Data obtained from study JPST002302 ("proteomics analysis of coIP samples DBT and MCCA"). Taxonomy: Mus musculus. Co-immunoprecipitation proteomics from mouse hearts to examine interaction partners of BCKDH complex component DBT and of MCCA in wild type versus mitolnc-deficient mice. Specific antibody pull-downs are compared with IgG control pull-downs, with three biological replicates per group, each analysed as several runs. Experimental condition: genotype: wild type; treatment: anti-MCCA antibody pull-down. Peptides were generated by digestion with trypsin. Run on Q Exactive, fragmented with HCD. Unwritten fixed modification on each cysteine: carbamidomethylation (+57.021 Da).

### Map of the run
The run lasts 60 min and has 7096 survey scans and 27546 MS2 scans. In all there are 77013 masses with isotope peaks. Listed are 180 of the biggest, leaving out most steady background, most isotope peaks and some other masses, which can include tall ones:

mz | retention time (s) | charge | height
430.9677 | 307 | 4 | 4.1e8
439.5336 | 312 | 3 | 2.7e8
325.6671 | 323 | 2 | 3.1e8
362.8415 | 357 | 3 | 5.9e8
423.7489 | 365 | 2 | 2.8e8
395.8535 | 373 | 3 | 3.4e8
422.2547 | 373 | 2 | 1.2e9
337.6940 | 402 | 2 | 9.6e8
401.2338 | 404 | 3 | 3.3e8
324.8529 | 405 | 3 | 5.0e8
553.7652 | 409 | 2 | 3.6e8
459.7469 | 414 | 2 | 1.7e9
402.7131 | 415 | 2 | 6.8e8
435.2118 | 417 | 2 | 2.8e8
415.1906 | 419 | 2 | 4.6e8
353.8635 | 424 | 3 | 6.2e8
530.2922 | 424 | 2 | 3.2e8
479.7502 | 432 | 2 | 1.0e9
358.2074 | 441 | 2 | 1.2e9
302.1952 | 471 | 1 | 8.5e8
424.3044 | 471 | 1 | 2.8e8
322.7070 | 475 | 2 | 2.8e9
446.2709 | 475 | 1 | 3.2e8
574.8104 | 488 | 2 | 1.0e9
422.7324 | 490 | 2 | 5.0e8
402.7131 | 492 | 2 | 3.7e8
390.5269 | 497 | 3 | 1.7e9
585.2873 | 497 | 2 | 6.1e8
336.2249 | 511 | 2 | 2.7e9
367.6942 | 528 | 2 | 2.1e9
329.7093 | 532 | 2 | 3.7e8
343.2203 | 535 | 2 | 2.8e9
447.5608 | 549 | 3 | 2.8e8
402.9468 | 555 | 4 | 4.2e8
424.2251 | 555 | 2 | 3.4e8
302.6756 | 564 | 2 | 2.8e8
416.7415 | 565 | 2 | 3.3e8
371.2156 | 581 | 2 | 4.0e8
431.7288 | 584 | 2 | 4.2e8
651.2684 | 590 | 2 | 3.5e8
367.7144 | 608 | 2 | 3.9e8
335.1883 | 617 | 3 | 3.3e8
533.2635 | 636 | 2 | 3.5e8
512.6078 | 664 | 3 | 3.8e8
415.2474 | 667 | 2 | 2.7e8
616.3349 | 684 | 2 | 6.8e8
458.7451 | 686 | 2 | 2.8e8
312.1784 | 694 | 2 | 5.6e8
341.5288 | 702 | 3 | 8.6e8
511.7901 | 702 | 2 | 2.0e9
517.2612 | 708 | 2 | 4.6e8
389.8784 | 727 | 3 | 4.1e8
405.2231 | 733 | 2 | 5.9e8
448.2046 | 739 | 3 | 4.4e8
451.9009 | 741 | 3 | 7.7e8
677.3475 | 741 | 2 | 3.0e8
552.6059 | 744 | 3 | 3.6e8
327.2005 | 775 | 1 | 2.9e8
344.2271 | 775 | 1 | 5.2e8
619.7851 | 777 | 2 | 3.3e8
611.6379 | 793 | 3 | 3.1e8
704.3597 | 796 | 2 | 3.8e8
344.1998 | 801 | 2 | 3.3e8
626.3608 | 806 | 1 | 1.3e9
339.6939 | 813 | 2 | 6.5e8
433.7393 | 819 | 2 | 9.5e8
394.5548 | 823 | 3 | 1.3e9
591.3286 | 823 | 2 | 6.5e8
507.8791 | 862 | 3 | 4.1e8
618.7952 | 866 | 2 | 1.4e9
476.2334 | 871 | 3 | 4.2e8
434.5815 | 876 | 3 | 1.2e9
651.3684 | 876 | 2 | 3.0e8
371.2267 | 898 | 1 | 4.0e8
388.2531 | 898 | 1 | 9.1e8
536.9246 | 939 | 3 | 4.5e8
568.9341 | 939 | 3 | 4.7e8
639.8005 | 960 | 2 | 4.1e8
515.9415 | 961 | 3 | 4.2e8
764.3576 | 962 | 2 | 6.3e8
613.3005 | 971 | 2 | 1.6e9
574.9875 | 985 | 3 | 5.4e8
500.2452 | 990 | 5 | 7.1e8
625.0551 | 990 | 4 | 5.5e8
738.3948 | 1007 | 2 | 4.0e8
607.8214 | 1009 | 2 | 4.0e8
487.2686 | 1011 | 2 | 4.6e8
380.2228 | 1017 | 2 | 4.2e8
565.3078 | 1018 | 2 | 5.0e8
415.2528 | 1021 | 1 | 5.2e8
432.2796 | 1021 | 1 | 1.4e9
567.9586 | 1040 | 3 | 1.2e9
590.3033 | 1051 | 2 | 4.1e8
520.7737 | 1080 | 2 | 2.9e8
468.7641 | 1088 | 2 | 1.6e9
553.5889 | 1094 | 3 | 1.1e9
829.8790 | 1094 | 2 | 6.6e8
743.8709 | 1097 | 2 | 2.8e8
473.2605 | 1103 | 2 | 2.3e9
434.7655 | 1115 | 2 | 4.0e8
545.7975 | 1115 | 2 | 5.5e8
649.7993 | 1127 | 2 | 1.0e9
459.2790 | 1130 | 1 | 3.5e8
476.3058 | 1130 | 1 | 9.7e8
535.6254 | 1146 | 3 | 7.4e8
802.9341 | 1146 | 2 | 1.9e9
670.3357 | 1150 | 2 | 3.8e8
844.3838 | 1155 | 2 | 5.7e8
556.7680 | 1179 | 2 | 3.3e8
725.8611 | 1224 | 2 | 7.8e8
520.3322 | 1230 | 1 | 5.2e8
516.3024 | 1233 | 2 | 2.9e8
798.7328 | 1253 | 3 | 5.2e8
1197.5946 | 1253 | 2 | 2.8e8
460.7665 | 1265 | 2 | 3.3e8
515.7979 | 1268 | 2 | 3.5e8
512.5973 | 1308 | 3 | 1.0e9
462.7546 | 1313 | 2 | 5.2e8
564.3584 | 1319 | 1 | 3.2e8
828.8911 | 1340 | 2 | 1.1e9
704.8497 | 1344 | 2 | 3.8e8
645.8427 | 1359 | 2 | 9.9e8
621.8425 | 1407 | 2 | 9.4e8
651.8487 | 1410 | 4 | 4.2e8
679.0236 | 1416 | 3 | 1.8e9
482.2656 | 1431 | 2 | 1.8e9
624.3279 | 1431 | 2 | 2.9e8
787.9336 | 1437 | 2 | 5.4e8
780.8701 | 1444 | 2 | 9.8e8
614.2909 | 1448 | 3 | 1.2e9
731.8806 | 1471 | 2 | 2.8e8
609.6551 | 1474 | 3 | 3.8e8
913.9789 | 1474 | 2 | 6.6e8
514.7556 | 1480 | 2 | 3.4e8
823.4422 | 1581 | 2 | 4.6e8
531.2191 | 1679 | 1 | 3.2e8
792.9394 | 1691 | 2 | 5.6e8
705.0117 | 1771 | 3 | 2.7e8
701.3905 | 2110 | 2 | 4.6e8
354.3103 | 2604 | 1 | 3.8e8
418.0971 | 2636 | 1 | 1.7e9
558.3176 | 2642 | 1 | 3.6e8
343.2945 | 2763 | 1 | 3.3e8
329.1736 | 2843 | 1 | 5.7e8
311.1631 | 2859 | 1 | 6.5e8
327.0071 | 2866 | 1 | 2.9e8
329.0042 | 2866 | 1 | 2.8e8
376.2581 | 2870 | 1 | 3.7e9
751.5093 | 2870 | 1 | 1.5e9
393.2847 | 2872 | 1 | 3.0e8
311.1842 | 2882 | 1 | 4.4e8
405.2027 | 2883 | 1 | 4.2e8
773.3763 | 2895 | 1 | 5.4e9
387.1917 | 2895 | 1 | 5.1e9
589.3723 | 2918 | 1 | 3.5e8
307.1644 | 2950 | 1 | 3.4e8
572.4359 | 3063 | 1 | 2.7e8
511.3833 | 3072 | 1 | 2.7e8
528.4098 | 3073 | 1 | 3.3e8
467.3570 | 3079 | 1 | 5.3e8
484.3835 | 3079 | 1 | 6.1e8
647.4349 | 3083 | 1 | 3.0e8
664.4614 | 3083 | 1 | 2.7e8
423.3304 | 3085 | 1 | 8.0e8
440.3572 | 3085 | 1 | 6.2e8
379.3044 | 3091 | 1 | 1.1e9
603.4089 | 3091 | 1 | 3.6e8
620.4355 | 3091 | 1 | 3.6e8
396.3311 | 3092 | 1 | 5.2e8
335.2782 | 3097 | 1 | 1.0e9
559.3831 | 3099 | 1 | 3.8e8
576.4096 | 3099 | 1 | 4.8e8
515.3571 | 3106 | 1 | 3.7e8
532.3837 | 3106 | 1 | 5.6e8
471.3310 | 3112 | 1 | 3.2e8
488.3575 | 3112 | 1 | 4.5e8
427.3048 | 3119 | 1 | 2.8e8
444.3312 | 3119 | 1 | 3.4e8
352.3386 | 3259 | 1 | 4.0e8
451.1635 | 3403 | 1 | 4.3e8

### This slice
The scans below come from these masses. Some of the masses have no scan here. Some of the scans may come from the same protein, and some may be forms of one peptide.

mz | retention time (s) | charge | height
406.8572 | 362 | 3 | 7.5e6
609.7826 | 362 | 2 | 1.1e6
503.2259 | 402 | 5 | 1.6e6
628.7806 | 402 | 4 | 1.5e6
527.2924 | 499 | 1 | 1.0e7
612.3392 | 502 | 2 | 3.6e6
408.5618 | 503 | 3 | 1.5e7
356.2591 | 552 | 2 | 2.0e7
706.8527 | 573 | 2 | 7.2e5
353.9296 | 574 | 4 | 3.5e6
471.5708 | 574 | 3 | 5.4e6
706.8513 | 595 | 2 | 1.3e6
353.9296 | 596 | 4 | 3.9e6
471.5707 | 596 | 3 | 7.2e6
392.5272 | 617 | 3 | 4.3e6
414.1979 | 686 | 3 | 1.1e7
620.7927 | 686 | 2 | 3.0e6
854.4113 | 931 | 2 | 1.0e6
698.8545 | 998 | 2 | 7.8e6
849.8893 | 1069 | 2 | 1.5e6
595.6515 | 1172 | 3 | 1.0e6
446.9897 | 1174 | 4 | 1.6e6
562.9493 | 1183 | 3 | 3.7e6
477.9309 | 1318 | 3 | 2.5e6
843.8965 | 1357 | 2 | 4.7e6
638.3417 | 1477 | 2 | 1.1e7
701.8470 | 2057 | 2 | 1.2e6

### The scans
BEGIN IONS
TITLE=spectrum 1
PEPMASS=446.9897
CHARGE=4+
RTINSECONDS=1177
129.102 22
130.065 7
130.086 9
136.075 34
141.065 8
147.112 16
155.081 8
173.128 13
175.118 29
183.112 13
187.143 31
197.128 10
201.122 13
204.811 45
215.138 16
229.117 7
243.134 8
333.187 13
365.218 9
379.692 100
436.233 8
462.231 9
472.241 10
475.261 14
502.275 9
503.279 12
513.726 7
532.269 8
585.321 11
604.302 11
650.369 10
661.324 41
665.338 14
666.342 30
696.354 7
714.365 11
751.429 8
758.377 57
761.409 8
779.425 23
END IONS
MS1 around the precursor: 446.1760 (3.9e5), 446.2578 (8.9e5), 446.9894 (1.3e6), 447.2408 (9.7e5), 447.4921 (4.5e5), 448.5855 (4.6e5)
Best candidate: DKVELEVTLPGEGKDR (prob. 99%)
What each peak is: y1 = 175.12; y4 = 475.26; y5 = 604.30; y6 = 661.32; y7 = 758.38; y7 2+ = 379.69; y8 2+ = 436.23; b4 = 472.24; b5 = 585.32; b6 = 714.37; b6-H2O = 696.35; PG internal = 155.08; VT-CO internal = 173.13; VT-H2O internal = 183.11; TL-CO internal = 187.14; TL-H2O internal = 197.13; VT internal = 201.12; TL internal = 215.14; VE internal = 229.12; EL internal = 243.13

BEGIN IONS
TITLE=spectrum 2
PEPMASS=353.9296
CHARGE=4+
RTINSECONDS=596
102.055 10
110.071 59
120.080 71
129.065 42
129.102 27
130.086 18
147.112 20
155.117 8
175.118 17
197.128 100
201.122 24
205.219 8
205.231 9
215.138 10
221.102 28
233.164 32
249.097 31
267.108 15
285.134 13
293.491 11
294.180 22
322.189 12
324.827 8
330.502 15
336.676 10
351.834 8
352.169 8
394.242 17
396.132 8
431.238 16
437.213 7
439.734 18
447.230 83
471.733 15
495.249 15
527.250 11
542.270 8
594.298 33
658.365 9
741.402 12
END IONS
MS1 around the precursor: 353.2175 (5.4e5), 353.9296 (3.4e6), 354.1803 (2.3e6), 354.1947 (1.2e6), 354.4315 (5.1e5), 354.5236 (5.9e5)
Best candidate: EIVEHM(+15.99)VQHFK (prob. 99%)
What each peak is: y1 = 147.11; y2 = 294.18; y3 = 431.24; y5 = 658.37; y7 2+ = 471.73; y1-H2O = 129.10; y1-NH3 = 130.09; y4-NH3 = 542.27; y6-CH4SO = 741.40; y7-CH4SO 2+ = 439.73; y8-H2O 2+ = 527.25; a1 = 102.06; a2 = 215.14; Imm-H = 110.07; Imm-F = 120.08

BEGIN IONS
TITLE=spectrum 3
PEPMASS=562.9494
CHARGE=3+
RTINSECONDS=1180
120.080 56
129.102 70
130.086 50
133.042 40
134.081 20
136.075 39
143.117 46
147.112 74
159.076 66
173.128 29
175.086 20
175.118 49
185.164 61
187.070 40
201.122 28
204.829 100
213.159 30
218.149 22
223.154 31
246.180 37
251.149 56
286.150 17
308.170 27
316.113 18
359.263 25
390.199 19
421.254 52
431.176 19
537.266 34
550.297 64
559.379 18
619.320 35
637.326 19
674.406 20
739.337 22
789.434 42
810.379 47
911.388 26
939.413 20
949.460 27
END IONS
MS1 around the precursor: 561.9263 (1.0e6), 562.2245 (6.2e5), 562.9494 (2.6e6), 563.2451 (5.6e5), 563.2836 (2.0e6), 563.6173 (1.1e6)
Best candidate: HLGLESTCDDSIIVK (prob. 99%)
What each peak is: y1 = 147.11; y2 = 246.18; y3 = 359.26; y5 = 559.38; y6 = 674.41; y7 = 789.43; y8 = 949.46; b2 = 251.15; b3 = 308.17; b4 = 421.25; b5 = 550.30; b6 = 637.33; y1-H2O = 129.10; y1-NH3 = 130.09; b6-H2O = 619.32; a2 = 223.15; DDSI internal = 431.18; Imm-C(cam) = 133.04

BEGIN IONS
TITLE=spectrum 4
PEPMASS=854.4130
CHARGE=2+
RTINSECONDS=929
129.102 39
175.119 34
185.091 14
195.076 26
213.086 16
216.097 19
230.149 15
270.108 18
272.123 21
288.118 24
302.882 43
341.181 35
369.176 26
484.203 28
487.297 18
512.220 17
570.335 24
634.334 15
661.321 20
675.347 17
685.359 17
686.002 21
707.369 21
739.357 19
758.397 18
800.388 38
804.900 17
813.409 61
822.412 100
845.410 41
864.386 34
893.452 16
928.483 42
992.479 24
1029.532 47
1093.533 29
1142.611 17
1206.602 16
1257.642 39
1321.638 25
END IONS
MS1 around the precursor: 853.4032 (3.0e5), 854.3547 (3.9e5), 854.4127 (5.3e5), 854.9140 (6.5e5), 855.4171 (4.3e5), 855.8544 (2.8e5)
Best candidate: KEDELQEMTVKDSR (prob. 60%) or anything else (prob. 40%)
What each peak is: y1 = 175.12; y9 = 1093.53; y10 = 1206.60; b4-H2O = 484.20; a2 = 230.15; precursor-H2O 2+ = 845.41

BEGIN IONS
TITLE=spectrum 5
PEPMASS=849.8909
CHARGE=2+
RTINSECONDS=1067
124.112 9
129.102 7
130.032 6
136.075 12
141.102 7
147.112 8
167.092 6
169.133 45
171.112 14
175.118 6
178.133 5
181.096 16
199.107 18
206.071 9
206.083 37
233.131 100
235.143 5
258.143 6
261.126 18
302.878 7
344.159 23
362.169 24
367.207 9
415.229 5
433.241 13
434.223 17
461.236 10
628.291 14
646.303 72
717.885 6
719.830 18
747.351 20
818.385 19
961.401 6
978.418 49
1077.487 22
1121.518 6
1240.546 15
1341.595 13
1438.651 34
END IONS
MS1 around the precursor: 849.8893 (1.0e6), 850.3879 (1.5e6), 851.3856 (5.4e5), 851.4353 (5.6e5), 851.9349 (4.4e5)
Best candidate: M(+15.99)LPTYVCATPDGTEK (prob. 99%)
What each peak is: y1 = 147.11; y4 = 434.22; y6 = 646.30; y7 = 747.35; y8 = 818.39; y9 = 978.42; y10 = 1077.49; y11 = 1240.55; y12 = 1341.60; y13 = 1438.65; y13 2+ = 719.83; b2 = 261.13; y1-H2O = 129.10; y2-H2O = 258.14; y6-H2O = 628.29; y9-NH3 = 961.40; a2 = 233.13; PT-CO internal = 171.11; PT-H2O internal = 181.10; PT internal = 199.11; PTY-H2O internal = 344.16; PTY internal = 362.17; PTYV internal = 461.24; Imm-Y = 136.08

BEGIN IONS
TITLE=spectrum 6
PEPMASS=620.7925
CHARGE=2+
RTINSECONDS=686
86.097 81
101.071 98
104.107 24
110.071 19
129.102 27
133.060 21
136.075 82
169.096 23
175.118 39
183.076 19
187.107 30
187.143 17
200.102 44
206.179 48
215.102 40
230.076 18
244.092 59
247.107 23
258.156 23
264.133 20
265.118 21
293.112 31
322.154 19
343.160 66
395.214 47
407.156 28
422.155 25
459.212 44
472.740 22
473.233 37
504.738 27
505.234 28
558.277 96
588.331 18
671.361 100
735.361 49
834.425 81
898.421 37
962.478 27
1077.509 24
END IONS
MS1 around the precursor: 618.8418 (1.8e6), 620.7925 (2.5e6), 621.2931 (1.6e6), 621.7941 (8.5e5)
Best candidate: VDQYLYHM(+15.99)R (prob. 99%)
What each peak is: y1 = 175.12; y2 = 322.15; y3 = 459.21; y5 = 735.36; y6 = 898.42; b2 = 215.10; b3 = 343.16; y2-CH4SO = 258.16; y3-CH4SO = 395.21; y4-CH4SO = 558.28; y5-CH4SO = 671.36; y6-CH4SO = 834.43; y7-CH4SO = 962.48; y7-NH3 2+ = 505.23; y8-CH4SO = 1077.51; a2 = 187.11; DQY internal = 407.16; Imm-L/I = 86.10; Imm-Q = 101.07; Imm-H = 110.07; Imm-Y = 136.08

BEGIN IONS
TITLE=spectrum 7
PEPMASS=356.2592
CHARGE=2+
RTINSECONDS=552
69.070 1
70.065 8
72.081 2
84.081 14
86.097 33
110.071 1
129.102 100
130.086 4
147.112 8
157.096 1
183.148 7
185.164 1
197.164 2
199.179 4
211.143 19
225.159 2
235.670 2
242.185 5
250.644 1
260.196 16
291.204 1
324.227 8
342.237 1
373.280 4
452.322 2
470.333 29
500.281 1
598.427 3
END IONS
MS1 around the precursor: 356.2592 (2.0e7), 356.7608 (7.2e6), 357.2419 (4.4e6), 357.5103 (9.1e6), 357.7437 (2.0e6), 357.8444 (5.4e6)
Best candidate: no reliable match

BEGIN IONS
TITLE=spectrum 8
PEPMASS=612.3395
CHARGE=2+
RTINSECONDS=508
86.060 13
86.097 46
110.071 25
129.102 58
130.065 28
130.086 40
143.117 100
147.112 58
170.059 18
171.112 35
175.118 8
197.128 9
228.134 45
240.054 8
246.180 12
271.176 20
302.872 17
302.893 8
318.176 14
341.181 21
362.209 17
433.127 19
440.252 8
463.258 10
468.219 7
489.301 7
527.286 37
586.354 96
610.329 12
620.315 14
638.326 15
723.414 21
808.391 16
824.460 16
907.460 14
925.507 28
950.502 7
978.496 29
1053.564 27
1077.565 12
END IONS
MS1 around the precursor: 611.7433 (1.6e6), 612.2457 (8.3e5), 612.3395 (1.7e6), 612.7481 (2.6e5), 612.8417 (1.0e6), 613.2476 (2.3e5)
Best candidate: GLGATTHPTAAVK (prob. 99%)
What each peak is: y1 = 147.11; y2 = 246.18; y5 = 489.30; y6 = 586.35; y7 = 723.41; y7 2+ = 362.21; y8 = 824.46; y9 = 925.51; y9 2+ = 463.26; y11 = 1053.56; y11 2+ = 527.29; b2 = 171.11; b3 = 228.13; b7 = 638.33; b10 = 907.46; b11 = 978.50; b12 = 1077.57; y1-H2O = 129.10; y1-NH3 = 130.09; b7-H2O = 620.32; a2 = 143.12; a7 = 610.33; a11 = 950.50; PTAA internal = 341.18; PTAAV internal = 440.25; Imm-L/I = 86.10; Imm-H = 110.07

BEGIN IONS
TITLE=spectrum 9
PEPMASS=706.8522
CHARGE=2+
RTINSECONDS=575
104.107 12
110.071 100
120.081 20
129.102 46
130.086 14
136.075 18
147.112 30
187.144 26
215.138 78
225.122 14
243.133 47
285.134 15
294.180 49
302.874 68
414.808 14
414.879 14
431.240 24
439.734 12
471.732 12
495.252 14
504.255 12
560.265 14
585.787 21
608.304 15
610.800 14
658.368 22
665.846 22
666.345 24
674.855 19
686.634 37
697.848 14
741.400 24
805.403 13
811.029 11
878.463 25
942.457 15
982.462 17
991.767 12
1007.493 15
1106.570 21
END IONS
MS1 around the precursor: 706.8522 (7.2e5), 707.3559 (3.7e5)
The same neutral mass as scan 2, at another charge and at about the same time. Recurring here: scan 2's y1, y2, y3, y5 and y7 2+.
Best candidate: EIVEHM(+15.99)VQHFK (prob. 99%)
What each peak is: y1 = 147.11; y2 = 294.18; y3 = 431.24; y5 = 658.37; y6 = 805.40; y7 = 942.46; y7 2+ = 471.73; y9 2+ = 585.79; b2 = 243.13; b5 = 608.30; b8 = 982.46; b9 2+ = 560.27; y1-H2O = 129.10; y1-NH3 = 130.09; y6-CH4SO = 741.40; y7-CH4SO = 878.46; y7-CH4SO 2+ = 439.73; y9-CH4SO = 1106.57; b2-H2O = 225.12; a2 = 215.14; precursor-CH4SO 2+ = 674.86; precursor-H2O 2+ = 697.85; HF internal = 285.13; Imm-H = 110.07; Imm-F = 120.08

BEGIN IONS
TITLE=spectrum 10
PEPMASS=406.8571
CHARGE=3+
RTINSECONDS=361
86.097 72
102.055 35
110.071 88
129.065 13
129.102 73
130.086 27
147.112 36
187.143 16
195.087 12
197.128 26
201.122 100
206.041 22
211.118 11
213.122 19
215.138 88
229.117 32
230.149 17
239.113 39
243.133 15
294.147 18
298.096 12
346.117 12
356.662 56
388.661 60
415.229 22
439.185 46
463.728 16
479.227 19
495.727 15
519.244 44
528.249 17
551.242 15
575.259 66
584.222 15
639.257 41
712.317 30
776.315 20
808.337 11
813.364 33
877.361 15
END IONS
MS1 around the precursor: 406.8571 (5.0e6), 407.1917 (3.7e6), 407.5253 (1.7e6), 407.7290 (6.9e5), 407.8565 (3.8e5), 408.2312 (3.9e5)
Best candidate: VEITHCGQM(+15.99)K (prob. 99%)
What each peak is: y1 = 147.11; y2 = 294.15; y4 = 479.23; y5 = 639.26; y6 = 776.32; y6 2+ = 388.66; y7 = 877.36; y7 2+ = 439.19; y8 2+ = 495.73; b2 = 229.12; y1-H2O = 129.10; y1-NH3 = 130.09; y2-CH4SO = 230.15; y4-CH4SO = 415.23; y5-CH4SO = 575.26; y6-CH4SO = 712.32; y6-CH4SO 2+ = 356.66; y7-CH4SO = 813.36; y8-CH4SO 2+ = 463.73; y9-H2O 2+ = 551.24; a2 = 201.12; IT-CO internal = 187.14; IT-H2O internal = 197.13; TH-CO internal = 211.12; IT internal = 215.14; TH internal = 239.11; EI internal = 243.13; HC internal = 298.10; CGQ internal = 346.12; Imm-L/I = 86.10; Imm-E = 102.06; Imm-H = 110.07

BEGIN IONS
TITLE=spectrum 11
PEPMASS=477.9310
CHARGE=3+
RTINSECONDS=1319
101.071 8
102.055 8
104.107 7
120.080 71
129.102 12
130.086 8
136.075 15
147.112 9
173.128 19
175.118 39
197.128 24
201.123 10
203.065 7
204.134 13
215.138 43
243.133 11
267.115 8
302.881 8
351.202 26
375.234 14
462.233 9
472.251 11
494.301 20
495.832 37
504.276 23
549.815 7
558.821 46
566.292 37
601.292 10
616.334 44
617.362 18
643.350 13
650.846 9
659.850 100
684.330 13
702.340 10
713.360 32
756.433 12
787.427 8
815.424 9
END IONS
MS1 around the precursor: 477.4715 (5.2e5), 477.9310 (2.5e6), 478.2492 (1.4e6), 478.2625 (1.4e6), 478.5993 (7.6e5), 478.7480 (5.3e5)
Best candidate: LSDETLLEISRR (prob. 90%)
What each peak is: y1 = 175.12; y8 2+ = 494.30; y9 2+ = 558.82; y10 2+ = 616.33; y11 2+ = 659.85; b2 = 201.12; y5-NH3 = 643.35; y6-NH3 = 756.43; y9-H2O 2+ = 549.82; y11-H2O 2+ = 650.85; a2 = 173.13; precursor-NH3 3+ = 472.25; TL-H2O internal = 197.13; SD internal = 203.07; TL internal = 215.14; LE internal = 243.13; Imm-E = 102.06

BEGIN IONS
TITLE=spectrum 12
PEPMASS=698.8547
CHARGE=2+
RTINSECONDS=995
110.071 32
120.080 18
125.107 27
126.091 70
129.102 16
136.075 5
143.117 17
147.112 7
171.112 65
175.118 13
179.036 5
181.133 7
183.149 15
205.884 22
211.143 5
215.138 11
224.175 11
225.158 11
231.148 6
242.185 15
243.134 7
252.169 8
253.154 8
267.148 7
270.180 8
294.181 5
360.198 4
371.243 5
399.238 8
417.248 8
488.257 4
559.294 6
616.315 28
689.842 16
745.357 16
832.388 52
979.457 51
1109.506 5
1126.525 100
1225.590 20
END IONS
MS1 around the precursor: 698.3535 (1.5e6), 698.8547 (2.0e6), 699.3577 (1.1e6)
Compared with scan 9, the neutral mass is about 16.00 Da lighter. The peaks in common include that scan's b2, y1 and y2.
Best candidate: EIVEHMVQHFK (prob. 90%)
What each peak is: y1 = 147.11; y2 = 294.18; y4 = 559.29; b2 = 243.13; y1-H2O = 129.10; a2 = 215.14; precursor-H2O 2+ = 689.84; Imm-H = 110.07; Imm-F = 120.08

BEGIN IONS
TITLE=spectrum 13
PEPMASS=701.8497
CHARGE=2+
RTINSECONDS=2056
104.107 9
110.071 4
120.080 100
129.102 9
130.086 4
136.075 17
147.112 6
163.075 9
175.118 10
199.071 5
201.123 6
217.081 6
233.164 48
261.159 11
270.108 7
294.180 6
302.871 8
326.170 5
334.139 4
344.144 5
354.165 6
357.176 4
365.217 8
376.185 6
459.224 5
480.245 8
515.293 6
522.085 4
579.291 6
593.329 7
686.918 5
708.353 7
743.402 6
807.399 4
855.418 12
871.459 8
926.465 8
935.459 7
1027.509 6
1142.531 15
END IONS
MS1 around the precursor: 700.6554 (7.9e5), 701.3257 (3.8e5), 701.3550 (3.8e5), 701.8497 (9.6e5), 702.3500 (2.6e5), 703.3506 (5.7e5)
Best candidate: FLDTAFDLDAFK (prob. 99%)
What each peak is: y1 = 147.11; y2 = 294.18; y3 = 365.22; y4 = 480.25; y5 = 593.33; y6 = 708.35; y7 = 855.42; y8 = 926.47; y9 = 1027.51; y10 = 1142.53; b2 = 261.16; b3 = 376.19; y1-H2O = 129.10; y1-NH3 = 130.09; b4-H2O = 459.22; a2 = 233.16; DT-H2O internal = 199.07; DT internal = 217.08; AFD internal = 334.14; DLD internal = 344.14; Imm-F = 120.08

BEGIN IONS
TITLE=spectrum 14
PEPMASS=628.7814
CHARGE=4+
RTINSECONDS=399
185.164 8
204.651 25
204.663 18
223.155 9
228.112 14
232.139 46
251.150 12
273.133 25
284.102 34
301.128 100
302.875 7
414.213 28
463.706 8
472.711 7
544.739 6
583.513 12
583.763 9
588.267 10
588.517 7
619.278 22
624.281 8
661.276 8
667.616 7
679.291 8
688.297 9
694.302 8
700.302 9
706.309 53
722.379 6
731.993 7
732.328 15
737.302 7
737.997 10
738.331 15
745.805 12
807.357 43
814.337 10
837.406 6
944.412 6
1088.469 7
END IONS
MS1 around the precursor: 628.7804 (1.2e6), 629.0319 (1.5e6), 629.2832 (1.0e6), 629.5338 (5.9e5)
Best candidate: YHLVDKEHDSAEGSHTSGQSN(+0.98)GR (prob. 98%)
What each peak is: y2 = 232.14; y6 = 619.28; y7 = 706.31; y8 = 807.36; y9 = 944.41; y9 2+ = 472.71; y11 = 1088.47; y11 2+ = 544.74; y14 2+ = 688.30; y15 2+ = 745.81; y16 2+ = 814.34; y20 3+ = 700.30; y21 3+ = 738.00; b2 = 301.13; b3 = 414.21; y9-H2O 2+ = 463.71; y14-H2O 2+ = 679.29; b13-H2O 2+ = 732.33; a2 = 273.13; precursor-H2O 4+ = 624.28; HL-CO internal = 223.16; HL internal = 251.15; y21 3+ iso1 = 738.33

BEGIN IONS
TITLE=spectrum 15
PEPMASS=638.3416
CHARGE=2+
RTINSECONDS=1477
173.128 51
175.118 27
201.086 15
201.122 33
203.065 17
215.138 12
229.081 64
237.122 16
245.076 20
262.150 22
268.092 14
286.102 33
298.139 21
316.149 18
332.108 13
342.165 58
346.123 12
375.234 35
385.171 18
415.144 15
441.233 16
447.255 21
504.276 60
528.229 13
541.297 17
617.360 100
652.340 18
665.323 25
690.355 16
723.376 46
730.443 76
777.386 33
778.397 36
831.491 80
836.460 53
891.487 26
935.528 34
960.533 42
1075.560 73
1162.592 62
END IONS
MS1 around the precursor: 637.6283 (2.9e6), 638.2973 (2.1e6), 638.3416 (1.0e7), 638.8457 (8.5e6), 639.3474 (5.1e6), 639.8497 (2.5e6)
Best candidate: LSDETLLEISR (prob. 99%)
What each peak is: y1 = 175.12; y2 = 262.15; y3 = 375.23; y4 = 504.28; y5 = 617.36; y6 = 730.44; y7 = 831.49; y8 = 960.53; y9 = 1075.56; y10 = 1162.59; b2 = 201.12; b3 = 316.15; b3-H2O = 298.14; b5-H2O = 528.23; a2 = 173.13; SD internal = 203.07; TL internal = 215.14; DE internal = 245.08; SDE internal = 332.11; DET internal = 346.12

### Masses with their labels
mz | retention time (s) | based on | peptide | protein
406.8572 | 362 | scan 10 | VEITHCGQM(+15.99)K | Ago2
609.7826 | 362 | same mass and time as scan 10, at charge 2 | VEITHCGQM(+15.99)K | Ago2
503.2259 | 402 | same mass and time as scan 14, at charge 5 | YHLVDKEHDSAEGSHTSGQSN(+0.98)GR | Ago2
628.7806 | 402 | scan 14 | YHLVDKEHDSAEGSHTSGQSN(+0.98)GR | Ago2
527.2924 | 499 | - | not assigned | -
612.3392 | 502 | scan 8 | GLGATTHPTAAVK | Hk2
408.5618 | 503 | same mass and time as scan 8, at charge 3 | GLGATTHPTAAVK | Hk2
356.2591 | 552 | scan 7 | not assigned | -
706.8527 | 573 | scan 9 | EIVEHM(+15.99)VQHFK | Ago2
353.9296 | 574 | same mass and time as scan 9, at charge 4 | EIVEHM(+15.99)VQHFK | Ago2
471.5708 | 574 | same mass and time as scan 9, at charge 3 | EIVEHM(+15.99)VQHFK | Ago2
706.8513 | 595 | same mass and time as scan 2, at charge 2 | EIVEHM(+15.99)VQHFK | Ago2
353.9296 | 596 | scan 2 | EIVEHM(+15.99)VQHFK | Ago2
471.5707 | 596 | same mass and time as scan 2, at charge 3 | EIVEHM(+15.99)VQHFK | Ago2
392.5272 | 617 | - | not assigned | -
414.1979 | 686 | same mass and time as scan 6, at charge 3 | VDQYLYHM(+15.99)R | Hk2
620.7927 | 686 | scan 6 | VDQYLYHM(+15.99)R | Hk2
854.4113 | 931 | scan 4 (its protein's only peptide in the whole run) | KEDELQEMTVKDSR (uncertain) | Spag17, if the peptide is right (rests on one peptide)
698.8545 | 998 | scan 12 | EIVEHMVQHFK | Ago2
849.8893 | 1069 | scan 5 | M(+15.99)LPTYVCATPDGTEK | Hk2
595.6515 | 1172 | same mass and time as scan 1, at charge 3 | DKVELEVTLPGEGKDR | Ago2
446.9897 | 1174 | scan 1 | DKVELEVTLPGEGKDR | Ago2
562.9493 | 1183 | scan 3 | HLGLESTCDDSIIVK | Hk2
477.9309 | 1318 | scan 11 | LSDETLLEISRR | Hk2
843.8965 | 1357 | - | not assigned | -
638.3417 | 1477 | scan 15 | LSDETLLEISR | Hk2
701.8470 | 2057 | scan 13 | FLDTAFDLDAFK | Ogdh

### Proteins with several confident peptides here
- Scans 1, 2, 9, 10, 12 and 14: 4 peptides of Protein argonaute-2 (Ago2, Q8CJG0). These scans cover residues 74-84, 112-127, 268-277 and 816-838 of its 860 residues.
- Scans 3, 5, 6, 8, 11 and 15: 6 peptides of Hexokinase-2 (Hk2, O08528). These scans cover residues 22-42, 50-62, 511-525 and 806-820 of its 917 residues.